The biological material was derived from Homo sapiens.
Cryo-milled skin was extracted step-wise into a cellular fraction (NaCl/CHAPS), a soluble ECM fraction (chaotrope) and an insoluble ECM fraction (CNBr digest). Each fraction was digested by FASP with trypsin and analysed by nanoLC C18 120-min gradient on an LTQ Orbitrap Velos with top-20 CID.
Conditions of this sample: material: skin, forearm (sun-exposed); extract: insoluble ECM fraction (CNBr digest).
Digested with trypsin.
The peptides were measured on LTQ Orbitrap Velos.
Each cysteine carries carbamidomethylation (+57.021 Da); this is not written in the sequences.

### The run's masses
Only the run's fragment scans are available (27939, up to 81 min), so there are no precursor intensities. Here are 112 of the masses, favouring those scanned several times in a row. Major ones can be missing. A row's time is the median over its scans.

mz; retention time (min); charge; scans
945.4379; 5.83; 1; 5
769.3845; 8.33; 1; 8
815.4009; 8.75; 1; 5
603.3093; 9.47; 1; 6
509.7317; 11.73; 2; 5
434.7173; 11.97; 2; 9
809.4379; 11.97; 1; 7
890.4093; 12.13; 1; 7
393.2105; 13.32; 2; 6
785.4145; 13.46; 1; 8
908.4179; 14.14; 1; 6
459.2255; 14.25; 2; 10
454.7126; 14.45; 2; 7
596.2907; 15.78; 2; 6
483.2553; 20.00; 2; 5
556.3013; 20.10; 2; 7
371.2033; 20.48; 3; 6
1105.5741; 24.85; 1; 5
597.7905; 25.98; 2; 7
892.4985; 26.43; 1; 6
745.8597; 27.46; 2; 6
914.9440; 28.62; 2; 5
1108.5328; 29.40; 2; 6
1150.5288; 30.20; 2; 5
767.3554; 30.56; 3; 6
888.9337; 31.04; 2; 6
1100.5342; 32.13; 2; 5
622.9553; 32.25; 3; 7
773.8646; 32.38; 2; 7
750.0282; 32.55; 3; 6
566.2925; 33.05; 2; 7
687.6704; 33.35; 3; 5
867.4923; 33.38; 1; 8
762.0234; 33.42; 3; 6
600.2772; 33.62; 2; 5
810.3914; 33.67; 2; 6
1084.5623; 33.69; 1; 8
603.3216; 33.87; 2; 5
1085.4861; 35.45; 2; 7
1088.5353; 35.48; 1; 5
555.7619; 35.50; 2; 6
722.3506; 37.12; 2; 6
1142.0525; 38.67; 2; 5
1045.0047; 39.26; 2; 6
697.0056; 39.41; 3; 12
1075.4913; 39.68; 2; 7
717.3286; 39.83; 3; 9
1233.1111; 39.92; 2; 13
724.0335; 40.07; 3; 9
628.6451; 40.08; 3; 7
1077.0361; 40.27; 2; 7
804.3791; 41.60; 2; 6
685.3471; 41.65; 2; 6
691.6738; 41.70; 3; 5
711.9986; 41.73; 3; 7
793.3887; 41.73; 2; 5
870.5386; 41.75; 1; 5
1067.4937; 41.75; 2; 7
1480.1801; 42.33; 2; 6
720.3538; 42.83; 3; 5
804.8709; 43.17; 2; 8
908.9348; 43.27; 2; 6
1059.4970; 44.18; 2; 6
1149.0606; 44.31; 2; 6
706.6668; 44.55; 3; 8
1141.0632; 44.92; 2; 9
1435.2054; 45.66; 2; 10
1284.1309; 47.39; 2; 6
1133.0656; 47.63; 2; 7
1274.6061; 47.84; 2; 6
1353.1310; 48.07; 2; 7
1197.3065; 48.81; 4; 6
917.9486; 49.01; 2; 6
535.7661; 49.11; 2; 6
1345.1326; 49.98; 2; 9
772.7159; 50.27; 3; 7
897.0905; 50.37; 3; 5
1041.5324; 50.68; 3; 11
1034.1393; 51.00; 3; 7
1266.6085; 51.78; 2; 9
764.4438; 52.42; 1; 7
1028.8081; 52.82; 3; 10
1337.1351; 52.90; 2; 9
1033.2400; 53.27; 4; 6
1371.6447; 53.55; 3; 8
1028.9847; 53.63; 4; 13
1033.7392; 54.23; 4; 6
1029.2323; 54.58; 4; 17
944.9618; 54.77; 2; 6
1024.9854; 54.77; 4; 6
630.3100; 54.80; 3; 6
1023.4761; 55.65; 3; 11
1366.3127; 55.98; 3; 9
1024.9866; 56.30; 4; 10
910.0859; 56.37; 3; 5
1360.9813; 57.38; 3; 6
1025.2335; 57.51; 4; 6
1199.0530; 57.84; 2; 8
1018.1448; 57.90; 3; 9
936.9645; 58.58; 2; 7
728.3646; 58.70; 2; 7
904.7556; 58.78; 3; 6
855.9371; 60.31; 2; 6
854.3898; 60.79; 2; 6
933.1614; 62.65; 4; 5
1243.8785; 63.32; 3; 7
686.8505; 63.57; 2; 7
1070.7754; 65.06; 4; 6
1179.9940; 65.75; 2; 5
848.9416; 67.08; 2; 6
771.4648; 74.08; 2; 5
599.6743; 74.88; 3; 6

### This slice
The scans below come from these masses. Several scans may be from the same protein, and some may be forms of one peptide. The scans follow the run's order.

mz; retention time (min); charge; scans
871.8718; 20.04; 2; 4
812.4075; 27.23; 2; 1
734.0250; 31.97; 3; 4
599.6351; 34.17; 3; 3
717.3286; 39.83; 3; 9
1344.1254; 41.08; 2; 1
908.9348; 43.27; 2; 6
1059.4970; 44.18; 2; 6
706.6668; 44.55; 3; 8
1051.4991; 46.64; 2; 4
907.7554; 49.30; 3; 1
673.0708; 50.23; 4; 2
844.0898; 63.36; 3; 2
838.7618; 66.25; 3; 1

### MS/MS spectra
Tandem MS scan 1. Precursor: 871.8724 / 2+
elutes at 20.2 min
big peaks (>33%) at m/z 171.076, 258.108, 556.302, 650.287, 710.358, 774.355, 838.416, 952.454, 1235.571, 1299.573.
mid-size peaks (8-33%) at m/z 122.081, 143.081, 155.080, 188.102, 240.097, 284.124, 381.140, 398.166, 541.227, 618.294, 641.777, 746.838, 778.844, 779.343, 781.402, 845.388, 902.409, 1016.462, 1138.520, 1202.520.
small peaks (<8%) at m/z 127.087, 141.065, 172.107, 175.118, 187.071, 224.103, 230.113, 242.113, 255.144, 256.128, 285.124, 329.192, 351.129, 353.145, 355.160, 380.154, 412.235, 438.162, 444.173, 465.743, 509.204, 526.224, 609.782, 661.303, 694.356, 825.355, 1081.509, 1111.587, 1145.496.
Ion assignments:
175.118 y1
329.192 y3
661.303 y6
774.355 y7
845.388 y8
902.409 y9
1016.462 y10
1145.496 y11
1202.520 y12
1299.573 y13
650.287 y13++
778.844 y16++
187.071 b2
444.173 b5
541.227 b6
255.144 y2-NH3
710.358 y7-CH4SO
838.416 y9-CH4SO
952.454 y10-CH4SO
1138.520 y12-CH4SO
1235.571 y13-CH4SO
618.294 y13-CH4SO++
641.777 y13-NH3++
746.838 y16-CH4SO++
224.103 internal GSP-H2O
240.097 internal P[+15.9949]GS-H2O
242.113 internal GSP
258.108 internal P[+15.9949]GS
284.124 internal PGE
355.160 internal P[+15.9949]GSP
398.166 internal PGEN
526.224 internal PGENGA
779.343 y16++ M+1
Potential peptides:
1. GEP[+15.9949]GSPGENGAP[+15.9949]GQM[+15.9949]GPR (60%)
Protein: Collagen alpha-1(I) chain (COL1A1, P02452), if the peptide is right

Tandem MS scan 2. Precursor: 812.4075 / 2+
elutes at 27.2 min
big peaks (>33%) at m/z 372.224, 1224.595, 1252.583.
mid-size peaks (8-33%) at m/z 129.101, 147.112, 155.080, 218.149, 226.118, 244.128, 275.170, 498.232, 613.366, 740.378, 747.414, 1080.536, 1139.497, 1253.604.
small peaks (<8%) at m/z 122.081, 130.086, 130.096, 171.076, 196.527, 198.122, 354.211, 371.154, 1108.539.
Ion assignments:
147.112 y1
218.149 y2
275.170 y3
372.224 y4
613.366 y7
740.378 y16++
1139.497 b13
1252.583 b14
129.101 y1-H2O
130.086 y1-NH3
354.211 y4-H2O
1224.595 a14
155.080 internal PG
171.076 internal P[+15.9949]G
226.118 internal PGA
371.154 internal P[+15.9949]GEA
Potential peptides:
1. GSP[+15.9949]GEAGRPGEAGLPGAK (20%)
2. GSPGEAGRP[+15.9949]GEAGLPGAK (20%)
Protein: Collagen alpha-1(I) chain (COL1A1, P02452), if the peptide is right

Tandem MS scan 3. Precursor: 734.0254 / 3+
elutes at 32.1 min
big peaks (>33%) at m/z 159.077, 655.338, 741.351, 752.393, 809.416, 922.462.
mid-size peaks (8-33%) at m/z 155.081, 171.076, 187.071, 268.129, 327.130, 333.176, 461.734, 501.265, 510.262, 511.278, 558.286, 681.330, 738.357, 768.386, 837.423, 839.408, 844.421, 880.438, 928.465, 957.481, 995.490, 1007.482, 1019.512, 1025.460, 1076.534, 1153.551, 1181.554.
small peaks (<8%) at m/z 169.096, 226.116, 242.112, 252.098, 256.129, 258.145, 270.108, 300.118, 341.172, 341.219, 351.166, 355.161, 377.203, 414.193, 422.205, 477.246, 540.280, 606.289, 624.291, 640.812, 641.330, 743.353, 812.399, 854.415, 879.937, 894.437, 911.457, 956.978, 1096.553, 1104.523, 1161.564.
Ion assignments:
333.176 y3
501.265 y5
558.286 y6
655.338 y7
752.393 y8
809.416 y9
922.462 y10
461.734 y10++
1019.512 y11
510.262 y11++
1076.534 y12
681.330 y15++
844.421 y18++
879.937 y19++
928.465 y20++
956.978 y21++
187.071 b2
839.408 b9
1025.460 b11
1181.554 b13
258.145 y2-H2O
540.280 y6-H2O
270.108 b3-H2O
327.130 b4-H2O
355.161 b8-NH3++
159.077 a2
1153.551 a13
155.081 internal GP
169.096 internal PA
171.076 internal P[+15.9949]G
226.116 internal GPA
256.129 internal TGP
268.129 internal GPP[+15.9949]
300.118 internal P[+15.9949]GE
422.205 internal P[+15.9949]GPPG
477.246 internal PPGPAG
Potential peptides:
1. GETGPAGRP[+15.9949]GEVGPP[+15.9949]GPPGPAGEK (65%)
Protein: Collagen alpha-1(I) chain (COL1A1, P02452), if the peptide is right

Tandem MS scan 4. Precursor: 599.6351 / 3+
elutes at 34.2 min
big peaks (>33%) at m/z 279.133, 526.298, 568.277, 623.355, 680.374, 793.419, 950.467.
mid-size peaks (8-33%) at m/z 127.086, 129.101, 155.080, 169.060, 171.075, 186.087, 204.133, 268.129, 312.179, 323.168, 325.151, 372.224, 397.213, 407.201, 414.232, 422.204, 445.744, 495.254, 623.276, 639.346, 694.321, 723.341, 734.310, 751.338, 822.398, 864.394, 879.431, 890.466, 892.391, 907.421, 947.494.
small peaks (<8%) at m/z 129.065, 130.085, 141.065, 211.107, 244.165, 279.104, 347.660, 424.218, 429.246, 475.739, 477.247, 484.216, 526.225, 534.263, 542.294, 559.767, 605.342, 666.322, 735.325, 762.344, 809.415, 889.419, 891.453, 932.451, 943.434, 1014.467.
Ion assignments:
204.133 y2
372.224 y4
429.246 y5
526.298 y6
623.355 y7
312.179 y7++
680.374 y8
793.419 y9
397.213 y9++
890.466 y10
445.744 y10++
947.494 y11
424.218 b5
907.421 b11
130.085 y1-NH3
762.344 b9-NH3
889.419 b11-H2O
129.101 a2
879.431 a11
268.129 internal GPP[+15.9949]
323.168 internal PGPA
325.151 internal GPP[+15.9949]G
422.204 internal P[+15.9949]GPPG
477.247 internal PPGPAG
484.216 internal PSGNAG
526.225 internal P[+15.9949]GPSGN
Potential peptides:
1. VGPP[+15.9949]GPSGNAGPP[+15.9949]GPPGPAGK (70%)
Protein: Collagen alpha-1(I) chain (COL1A1, P02452), if the peptide is right

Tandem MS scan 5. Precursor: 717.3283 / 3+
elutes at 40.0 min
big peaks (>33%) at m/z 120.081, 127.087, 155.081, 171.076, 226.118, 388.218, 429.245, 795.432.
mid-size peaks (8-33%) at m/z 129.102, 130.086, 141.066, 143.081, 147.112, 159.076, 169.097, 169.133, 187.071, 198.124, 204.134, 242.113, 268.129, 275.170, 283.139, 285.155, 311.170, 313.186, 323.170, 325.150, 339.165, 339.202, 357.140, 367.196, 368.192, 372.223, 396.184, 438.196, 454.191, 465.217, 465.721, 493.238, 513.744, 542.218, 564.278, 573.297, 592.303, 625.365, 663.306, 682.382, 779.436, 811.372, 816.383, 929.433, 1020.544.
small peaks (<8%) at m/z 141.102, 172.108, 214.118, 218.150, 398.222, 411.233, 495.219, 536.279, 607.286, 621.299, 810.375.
Ion assignments:
147.112 y1
218.150 y2
275.170 y3
388.218 y4
573.297 y6
816.383 y9
929.433 y10
465.217 y10++
513.744 y11++
187.071 b2
357.140 b4
454.191 b5
129.102 y1-H2O
130.086 y1-NH3
159.076 a2
226.118 internal GPA
242.113 internal P[+15.9949]GA
268.129 internal P[+15.9949]GP
283.139 internal GPAG
325.150 internal GPP[+15.9949]G
339.165 internal P[+15.9949]GPA
396.184 internal P[+15.9949]GPAG
438.196 internal P[+15.9949]GPP[+15.9949]G
493.238 internal PP[+15.9949]GPAG
542.218 internal P[+15.9949]GADGQ
120.081 immonium F
465.721 y10++ M+1
Potential peptides:
1. GEP[+15.9949]GPP[+15.9949]GPAGFAGPP[+15.9949]GADGQP[+15.9949]GAK (35%)
Protein: Collagen alpha-1(I) chain (COL1A1, P02452), if the peptide is right

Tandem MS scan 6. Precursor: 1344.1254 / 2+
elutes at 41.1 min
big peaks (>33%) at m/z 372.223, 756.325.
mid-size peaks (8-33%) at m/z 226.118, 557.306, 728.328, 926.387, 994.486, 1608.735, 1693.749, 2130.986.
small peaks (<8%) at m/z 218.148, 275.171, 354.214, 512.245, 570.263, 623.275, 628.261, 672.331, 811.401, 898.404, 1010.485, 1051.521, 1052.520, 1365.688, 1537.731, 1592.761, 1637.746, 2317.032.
Ion assignments:
218.148 y2
275.171 y3
372.223 y4
557.306 y6
672.331 y7
994.486 y11
1051.521 y12
570.263 b6
756.325 b8
926.387 b10
1693.749 b19
2130.986 b24
354.214 y4-H2O
728.328 a8
898.404 a10
226.118 internal QP
1052.520 y12 M+1
Potential peptides:
1. GAP[+15.9949]GDRGEP[+15.9949]GPP[+15.9949]GPAGFAGPPGADGQPGAK (35%)
Protein: Collagen alpha-1(I) chain (COL1A1, P02452), if the peptide is right

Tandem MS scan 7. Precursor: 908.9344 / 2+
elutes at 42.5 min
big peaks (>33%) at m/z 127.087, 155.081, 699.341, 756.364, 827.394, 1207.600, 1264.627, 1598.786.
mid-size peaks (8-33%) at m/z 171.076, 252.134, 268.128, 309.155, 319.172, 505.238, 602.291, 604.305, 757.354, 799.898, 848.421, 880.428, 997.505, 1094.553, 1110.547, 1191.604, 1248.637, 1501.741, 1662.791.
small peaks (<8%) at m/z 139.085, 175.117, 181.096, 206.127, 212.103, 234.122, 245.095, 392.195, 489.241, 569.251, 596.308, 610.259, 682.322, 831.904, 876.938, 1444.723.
Ion assignments:
175.117 y1
319.172 y3
505.238 y5
602.291 y6
699.341 y7
756.364 y8
827.394 y9
997.505 y11
1110.547 y12
1207.600 y13
604.305 y13++
1264.627 y14
1662.791 y18
831.904 y18++
880.428 y19++
155.081 b2
252.134 b3
309.155 b4
610.259 b7
682.322 y7-NH3
1444.723 y16-CH4SO
1501.741 y17-CH4SO
1598.786 y18-CH4SO
799.898 y18-CH4SO++
848.421 y19-CH4SO++
234.122 b3-H2O
489.241 b6-CH4SO
1248.637 b15-CH4SO
127.087 a2
876.938 precursor-CH4SO++
171.076 internal P[+15.9949]G
245.095 internal PM[+15.9949]
268.128 internal GPP[+15.9949]
Potential peptides:
1. GPPGPM[+15.9949]GPP[+15.9949]GLAGPPGESGR (45%)
2. GPPGP[+15.9949]MGPP[+15.9949]GLAGPPGESGR (20%)
3. GPP[+15.9949]GPMGPP[+15.9949]GLAGPPGESGR (5%)
Protein: Collagen alpha-1(I) chain (COL1A1, P02452), if the peptide is right

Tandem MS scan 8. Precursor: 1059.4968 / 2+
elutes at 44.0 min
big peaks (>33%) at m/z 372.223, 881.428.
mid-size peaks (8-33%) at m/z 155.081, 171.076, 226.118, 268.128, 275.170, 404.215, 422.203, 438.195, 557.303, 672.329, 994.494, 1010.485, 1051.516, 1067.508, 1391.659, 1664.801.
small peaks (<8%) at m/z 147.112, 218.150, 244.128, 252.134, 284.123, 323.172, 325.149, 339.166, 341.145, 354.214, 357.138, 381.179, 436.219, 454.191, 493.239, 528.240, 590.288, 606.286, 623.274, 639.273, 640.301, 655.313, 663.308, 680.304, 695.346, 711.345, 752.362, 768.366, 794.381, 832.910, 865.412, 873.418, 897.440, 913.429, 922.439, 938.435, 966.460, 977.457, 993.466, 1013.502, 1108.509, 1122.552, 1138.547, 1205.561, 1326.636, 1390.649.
Ion assignments:
147.112 y1
218.150 y2
275.170 y3
372.223 y4
557.303 y6
672.329 y7
897.440 y10
994.494 y11
1051.516 y12
1122.552 y13
1326.636 y15
1664.801 y19
832.910 y19++
881.428 y20++
966.460 y22++
357.138 b4
454.191 b5
354.214 y4-H2O
977.457 y11-NH3
155.081 internal GP
171.076 internal P[+15.9949]G
226.118 internal QP
252.134 internal GPP
268.128 internal P[+15.9949]GP
323.172 internal AGPP
325.149 internal GPP[+15.9949]G
339.166 internal P[+15.9949]GPA
341.145 internal PGAD
381.179 internal P[+15.9949]GPP[+15.9949]
436.219 internal PP[+15.9949]GPA
438.195 internal P[+15.9949]GPP[+15.9949]G
493.239 internal PP[+15.9949]GPAG
Potential peptides:
1. GEP[+15.9949]GPP[+15.9949]GPAGFAGPPGADGQPGAK (55%)
2. GEP[+15.9949]GPPGPAGFAGPP[+15.9949]GADGQPGAK (10%)
Protein: Collagen alpha-1(I) chain (COL1A1, P02452), if the peptide is right

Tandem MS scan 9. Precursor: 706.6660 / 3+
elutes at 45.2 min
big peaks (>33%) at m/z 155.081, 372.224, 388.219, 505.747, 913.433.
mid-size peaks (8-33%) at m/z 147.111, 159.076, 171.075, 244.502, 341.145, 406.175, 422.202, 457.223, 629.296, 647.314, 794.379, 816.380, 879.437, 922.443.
Ion assignments:
147.111 y1
388.219 y4
816.380 y9
913.433 y10
457.223 y10++
505.747 y11++
341.145 b4
159.076 a2
155.081 internal PG
171.075 internal P[+15.9949]G
422.202 internal PGPP[+15.9949]G
Potential peptides:
1. GEPGPP[+15.9949]GPAGFAGPPGADGQP[+15.9949]GAK (30%)
Protein: Collagen alpha-1(I) chain (COL1A1, P02452), if the peptide is right

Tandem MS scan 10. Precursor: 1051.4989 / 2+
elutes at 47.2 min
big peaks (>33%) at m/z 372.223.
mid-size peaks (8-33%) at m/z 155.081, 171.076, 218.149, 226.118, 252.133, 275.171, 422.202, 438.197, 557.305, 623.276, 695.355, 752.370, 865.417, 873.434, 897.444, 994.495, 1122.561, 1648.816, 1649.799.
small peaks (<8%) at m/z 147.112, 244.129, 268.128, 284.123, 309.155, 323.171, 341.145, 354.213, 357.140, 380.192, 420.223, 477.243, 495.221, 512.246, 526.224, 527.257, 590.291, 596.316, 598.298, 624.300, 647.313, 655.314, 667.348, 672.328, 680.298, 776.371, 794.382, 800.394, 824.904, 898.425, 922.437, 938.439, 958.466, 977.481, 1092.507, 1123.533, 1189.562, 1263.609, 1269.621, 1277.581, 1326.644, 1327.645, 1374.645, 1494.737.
Ion assignments:
147.112 y1
218.149 y2
275.171 y3
372.223 y4
557.305 y6
672.328 y7
800.394 y9
897.444 y10
994.495 y11
1122.561 y13
1269.621 y14
1326.644 y15
1494.737 y17
1648.816 y19
824.904 y19++
873.434 y20++
958.466 y22++
357.140 b4
354.213 y4-H2O
977.481 y11-NH3
155.081 internal GP
171.076 internal P[+15.9949]G
226.118 internal QP
252.133 internal GPP
268.128 internal P[+15.9949]GP
309.155 internal GPPG
323.171 internal PGPA
341.145 internal PGAD
380.192 internal PGPAG
420.223 internal PPGPA
422.202 internal P[+15.9949]GPPG
438.197 internal PPGAD
477.243 internal PPGPAG
495.221 internal PPGADG
526.224 internal PGADGQ
527.257 internal PGPAGF
1327.645 y15 M+1
Potential peptides:
1. GEP[+15.9949]GPPGPAGFAGPPGADGQPGAK (70%)
Protein: Collagen alpha-1(I) chain (COL1A1, P02452), if the peptide is right

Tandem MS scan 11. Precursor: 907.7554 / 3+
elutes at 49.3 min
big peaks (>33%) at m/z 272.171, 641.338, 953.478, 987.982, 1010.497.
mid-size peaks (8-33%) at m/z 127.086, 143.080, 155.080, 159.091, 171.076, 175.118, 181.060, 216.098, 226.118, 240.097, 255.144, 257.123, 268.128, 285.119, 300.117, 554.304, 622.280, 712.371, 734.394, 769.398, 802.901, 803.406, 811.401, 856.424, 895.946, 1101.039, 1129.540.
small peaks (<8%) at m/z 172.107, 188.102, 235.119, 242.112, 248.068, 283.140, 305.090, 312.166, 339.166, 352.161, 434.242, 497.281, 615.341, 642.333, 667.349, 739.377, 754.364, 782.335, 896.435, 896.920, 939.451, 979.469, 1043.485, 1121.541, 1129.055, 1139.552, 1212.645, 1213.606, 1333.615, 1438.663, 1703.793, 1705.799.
Ion assignments:
175.118 y1
272.171 y2
497.281 y5
554.304 y6
641.338 y7
712.371 y8
769.398 y9
856.424 y10
953.478 y11
1010.497 y12
255.144 y2-NH3
312.166 y3-NH3
127.086 internal GP-CO
143.080 internal P[+15.9949]G-CO
155.080 internal GP
171.076 internal P[+15.9949]G
216.098 internal SGA
226.118 internal GPA
242.112 internal GPS
268.128 internal GPP[+15.9949]
283.140 internal QGP
300.117 internal P[+15.9949]GE
Potential peptides:
1. GFSGLQGPP[+15.9949]GP[+15.9949]P[+15.9949]GSP[+15.9949]GEQGPSGASGPAGPR (25%)
2. GFSGLQGP[+15.9949]P[+15.9949]GPP[+15.9949]GSP[+15.9949]GEQGPSGASGPAGPR (10%)
Protein: Collagen alpha-1(I) chain (COL1A1, P02452), if the peptide is right

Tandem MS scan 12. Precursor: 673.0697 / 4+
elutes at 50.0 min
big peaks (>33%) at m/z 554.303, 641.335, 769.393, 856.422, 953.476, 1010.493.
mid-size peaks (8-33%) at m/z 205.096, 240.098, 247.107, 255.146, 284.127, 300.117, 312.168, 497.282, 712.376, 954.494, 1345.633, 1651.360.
Ion assignments:
497.282 y5
554.303 y6
641.335 y7
712.376 y8
769.393 y9
856.422 y10
953.476 y11
1010.493 y12
205.096 b2
255.146 y2-NH3
312.168 y3-NH3
300.117 internal P[+15.9949]GE
Potential peptides:
1. GFSGLQGPPGPP[+15.9949]GSP[+15.9949]GEQGPSGASGPAGPR (10%)
2. GFSGLQGPP[+15.9949]GPPGSP[+15.9949]GEQGPSGASGPAGPR (10%)
3. GFSGLQGPP[+15.9949]GPP[+15.9949]GSPGEQGPSGASGPAGPR (10%)
Protein: Collagen alpha-1(I) chain (COL1A1, P02452), if the peptide is right

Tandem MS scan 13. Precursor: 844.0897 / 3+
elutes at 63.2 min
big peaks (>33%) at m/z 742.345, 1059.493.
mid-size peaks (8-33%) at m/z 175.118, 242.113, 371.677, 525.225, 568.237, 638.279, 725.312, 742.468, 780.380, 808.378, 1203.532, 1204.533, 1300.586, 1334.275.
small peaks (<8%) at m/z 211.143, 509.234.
Ion assignments:
175.118 y1
742.345 y7
371.677 y7++
1203.532 y12
1300.586 y13
725.312 y7-NH3
211.143 internal PL
242.113 internal P[+15.9949]GA
509.234 internal P[+15.9949]GPP[+15.9949]GA
525.225 internal PP[+15.9949]GAEG
568.237 internal P[+15.9949]GPQGD
1204.533 y12 M+1
Potential peptides:
1. IVPLP[+15.9949]GPP[+15.9949]GAEGLPGSP[+15.9949]GFP[+15.9949]GPQGDR (30%)
Protein: Collagen alpha-1(IV) chain (COL4A1, P02462), if the peptide is right

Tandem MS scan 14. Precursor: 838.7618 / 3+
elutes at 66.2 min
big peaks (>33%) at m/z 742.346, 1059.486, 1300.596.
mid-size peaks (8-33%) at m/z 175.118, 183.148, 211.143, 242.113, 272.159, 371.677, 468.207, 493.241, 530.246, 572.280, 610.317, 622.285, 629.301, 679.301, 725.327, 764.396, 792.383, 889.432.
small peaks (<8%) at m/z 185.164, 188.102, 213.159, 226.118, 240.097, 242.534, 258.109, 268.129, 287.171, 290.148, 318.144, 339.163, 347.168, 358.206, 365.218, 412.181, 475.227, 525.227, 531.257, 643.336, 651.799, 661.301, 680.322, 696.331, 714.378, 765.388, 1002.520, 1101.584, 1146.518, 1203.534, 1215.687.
Ion assignments:
175.118 y1
290.148 y2
347.168 y3
475.227 y4
572.280 y5
629.301 y6
742.346 y7
371.677 y7++
1059.486 y10
530.246 y10++
1146.518 y11
1203.534 y12
1300.596 y13
213.159 b2
1101.584 b12
725.327 y7-NH3
185.164 a2
183.148 internal PL-CO
211.143 internal PL
226.118 internal PQ
240.097 internal GAE-H2O
242.113 internal PGS
258.109 internal GAE
268.129 internal P[+15.9949]GP
318.144 internal P[+15.9949]GF
412.181 internal PGAEG
493.241 internal P[+15.9949]GPPGA
Potential peptides:
1. IVPLP[+15.9949]GPPGAEGLPGSP[+15.9949]GFP[+15.9949]GPQGDR (35%)
2. IVPLPGPP[+15.9949]GAEGLPGSP[+15.9949]GFP[+15.9949]GPQGDR (35%)
Protein: Collagen alpha-1(IV) chain (COL4A1, P02462), if the peptide is right

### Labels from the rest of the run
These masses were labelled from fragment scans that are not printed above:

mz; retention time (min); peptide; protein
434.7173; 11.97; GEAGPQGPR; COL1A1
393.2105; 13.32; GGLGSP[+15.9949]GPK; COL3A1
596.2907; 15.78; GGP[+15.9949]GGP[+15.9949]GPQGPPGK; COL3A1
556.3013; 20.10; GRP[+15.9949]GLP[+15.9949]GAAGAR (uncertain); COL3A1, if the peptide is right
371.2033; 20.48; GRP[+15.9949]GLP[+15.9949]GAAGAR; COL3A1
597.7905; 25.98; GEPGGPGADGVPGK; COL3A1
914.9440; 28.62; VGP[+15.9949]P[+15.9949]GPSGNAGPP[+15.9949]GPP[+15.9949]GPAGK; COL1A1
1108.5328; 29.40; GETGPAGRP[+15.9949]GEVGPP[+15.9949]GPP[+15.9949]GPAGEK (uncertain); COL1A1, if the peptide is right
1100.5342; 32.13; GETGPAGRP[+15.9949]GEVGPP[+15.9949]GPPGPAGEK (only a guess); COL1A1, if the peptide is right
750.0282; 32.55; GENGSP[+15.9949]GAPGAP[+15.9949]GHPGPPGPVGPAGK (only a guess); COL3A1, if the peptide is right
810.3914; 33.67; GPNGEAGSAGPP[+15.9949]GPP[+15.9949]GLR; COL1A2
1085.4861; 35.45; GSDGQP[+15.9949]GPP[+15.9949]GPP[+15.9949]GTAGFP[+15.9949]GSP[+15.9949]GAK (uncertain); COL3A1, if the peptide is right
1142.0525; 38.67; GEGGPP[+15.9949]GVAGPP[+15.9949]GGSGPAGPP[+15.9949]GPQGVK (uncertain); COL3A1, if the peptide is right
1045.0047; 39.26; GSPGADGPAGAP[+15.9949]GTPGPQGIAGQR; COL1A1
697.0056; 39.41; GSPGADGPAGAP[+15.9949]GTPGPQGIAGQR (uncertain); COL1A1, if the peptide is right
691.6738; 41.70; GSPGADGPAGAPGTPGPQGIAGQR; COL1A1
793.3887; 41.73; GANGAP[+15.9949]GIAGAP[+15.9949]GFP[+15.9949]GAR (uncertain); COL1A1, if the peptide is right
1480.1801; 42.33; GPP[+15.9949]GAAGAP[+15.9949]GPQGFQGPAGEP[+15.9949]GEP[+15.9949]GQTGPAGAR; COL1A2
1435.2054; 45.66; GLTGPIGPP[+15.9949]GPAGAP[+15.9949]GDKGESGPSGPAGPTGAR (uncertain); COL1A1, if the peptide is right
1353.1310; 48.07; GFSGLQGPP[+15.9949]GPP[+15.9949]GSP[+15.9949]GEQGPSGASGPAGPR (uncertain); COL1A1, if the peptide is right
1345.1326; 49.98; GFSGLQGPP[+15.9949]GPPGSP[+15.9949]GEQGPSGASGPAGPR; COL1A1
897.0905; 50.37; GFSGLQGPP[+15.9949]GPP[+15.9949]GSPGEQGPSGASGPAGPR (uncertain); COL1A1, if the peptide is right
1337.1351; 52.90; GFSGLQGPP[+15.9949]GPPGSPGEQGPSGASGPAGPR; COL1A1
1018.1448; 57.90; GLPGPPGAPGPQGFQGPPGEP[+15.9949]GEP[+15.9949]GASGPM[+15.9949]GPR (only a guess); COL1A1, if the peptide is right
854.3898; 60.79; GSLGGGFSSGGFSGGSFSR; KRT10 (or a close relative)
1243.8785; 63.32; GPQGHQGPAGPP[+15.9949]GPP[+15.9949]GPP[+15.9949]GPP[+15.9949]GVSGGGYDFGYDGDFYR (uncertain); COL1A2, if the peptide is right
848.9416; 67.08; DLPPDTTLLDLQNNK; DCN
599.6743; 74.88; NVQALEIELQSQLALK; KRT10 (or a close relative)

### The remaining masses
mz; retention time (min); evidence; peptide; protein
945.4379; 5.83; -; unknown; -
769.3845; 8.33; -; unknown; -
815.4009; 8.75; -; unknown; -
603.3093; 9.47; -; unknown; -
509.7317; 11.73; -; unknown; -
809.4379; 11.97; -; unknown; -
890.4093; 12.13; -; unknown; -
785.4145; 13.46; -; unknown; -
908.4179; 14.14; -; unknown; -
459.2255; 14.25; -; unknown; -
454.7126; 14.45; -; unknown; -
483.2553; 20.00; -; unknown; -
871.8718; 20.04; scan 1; GEP[+15.9949]GSPGENGAP[+15.9949]GQM[+15.9949]GPR (uncertain); COL1A1, if the peptide is right
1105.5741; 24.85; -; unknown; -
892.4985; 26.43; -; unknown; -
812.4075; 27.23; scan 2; GSP[+15.9949]GEAGRPGEAGLPGAK (only a guess); COL1A1, if the peptide is right
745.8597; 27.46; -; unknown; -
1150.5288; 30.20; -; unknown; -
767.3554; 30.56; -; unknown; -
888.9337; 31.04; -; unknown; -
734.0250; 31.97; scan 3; GETGPAGRP[+15.9949]GEVGPP[+15.9949]GPPGPAGEK (uncertain); COL1A1, if the peptide is right
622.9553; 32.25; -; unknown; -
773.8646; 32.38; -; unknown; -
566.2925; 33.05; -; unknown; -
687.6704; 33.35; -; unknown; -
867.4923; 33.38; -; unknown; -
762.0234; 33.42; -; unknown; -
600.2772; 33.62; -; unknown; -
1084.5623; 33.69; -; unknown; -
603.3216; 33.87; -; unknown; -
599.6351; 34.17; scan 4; VGPP[+15.9949]GPSGNAGPP[+15.9949]GPPGPAGK (uncertain); COL1A1, if the peptide is right
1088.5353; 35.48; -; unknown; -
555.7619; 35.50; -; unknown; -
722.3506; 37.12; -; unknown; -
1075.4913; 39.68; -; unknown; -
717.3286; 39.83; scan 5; GEP[+15.9949]GPP[+15.9949]GPAGFAGPP[+15.9949]GADGQP[+15.9949]GAK (only a guess); COL1A1, if the peptide is right
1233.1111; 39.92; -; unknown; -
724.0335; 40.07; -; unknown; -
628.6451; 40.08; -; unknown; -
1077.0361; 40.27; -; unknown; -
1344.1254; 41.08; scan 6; GAP[+15.9949]GDRGEP[+15.9949]GPP[+15.9949]GPAGFAGPPGADGQPGAK (only a guess); COL1A1, if the peptide is right
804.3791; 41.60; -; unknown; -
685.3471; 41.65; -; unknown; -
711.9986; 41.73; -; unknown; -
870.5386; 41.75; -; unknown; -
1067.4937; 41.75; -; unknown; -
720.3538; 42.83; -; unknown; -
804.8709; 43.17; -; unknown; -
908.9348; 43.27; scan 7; GPPGPM[+15.9949]GPP[+15.9949]GLAGPPGESGR (only a guess); COL1A1, if the peptide is right
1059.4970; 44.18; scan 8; GEP[+15.9949]GPP[+15.9949]GPAGFAGPPGADGQPGAK (uncertain); COL1A1, if the peptide is right
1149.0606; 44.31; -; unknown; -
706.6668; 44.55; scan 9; GEPGPP[+15.9949]GPAGFAGPPGADGQP[+15.9949]GAK (only a guess); COL1A1, if the peptide is right
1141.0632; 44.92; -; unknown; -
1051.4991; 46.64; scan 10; GEP[+15.9949]GPPGPAGFAGPPGADGQPGAK (uncertain); COL1A1, if the peptide is right
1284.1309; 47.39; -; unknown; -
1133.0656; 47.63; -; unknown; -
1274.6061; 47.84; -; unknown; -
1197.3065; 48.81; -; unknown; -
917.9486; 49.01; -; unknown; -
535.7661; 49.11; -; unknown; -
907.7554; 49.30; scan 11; GFSGLQGPP[+15.9949]GP[+15.9949]P[+15.9949]GSP[+15.9949]GEQGPSGASGPAGPR (only a guess); COL1A1, if the peptide is right
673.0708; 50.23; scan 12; GFSGLQGPPGPP[+15.9949]GSP[+15.9949]GEQGPSGASGPAGPR (only a guess); COL1A1, if the peptide is right
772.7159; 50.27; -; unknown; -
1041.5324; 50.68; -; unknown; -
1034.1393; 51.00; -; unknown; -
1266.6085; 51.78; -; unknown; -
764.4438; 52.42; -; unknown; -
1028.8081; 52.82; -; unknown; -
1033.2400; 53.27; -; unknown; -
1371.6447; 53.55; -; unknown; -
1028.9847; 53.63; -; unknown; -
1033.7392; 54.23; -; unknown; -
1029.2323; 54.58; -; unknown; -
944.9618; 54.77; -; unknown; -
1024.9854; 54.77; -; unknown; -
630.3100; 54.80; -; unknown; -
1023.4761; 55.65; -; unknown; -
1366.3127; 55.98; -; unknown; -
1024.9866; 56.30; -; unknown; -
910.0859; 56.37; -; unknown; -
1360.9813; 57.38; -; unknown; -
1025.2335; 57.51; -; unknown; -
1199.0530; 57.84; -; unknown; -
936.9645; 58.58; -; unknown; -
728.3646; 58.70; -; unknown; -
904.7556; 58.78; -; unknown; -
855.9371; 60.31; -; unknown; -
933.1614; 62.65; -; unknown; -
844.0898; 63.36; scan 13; IVPLP[+15.9949]GPP[+15.9949]GAEGLPGSP[+15.9949]GFP[+15.9949]GPQGDR (only a guess); COL4A1, if the peptide is right
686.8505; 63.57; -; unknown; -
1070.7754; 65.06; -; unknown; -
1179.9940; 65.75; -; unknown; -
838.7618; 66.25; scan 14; IVPLP[+15.9949]GPPGAEGLPGSP[+15.9949]GFP[+15.9949]GPQGDR (only a guess); COL4A1, if the peptide is right
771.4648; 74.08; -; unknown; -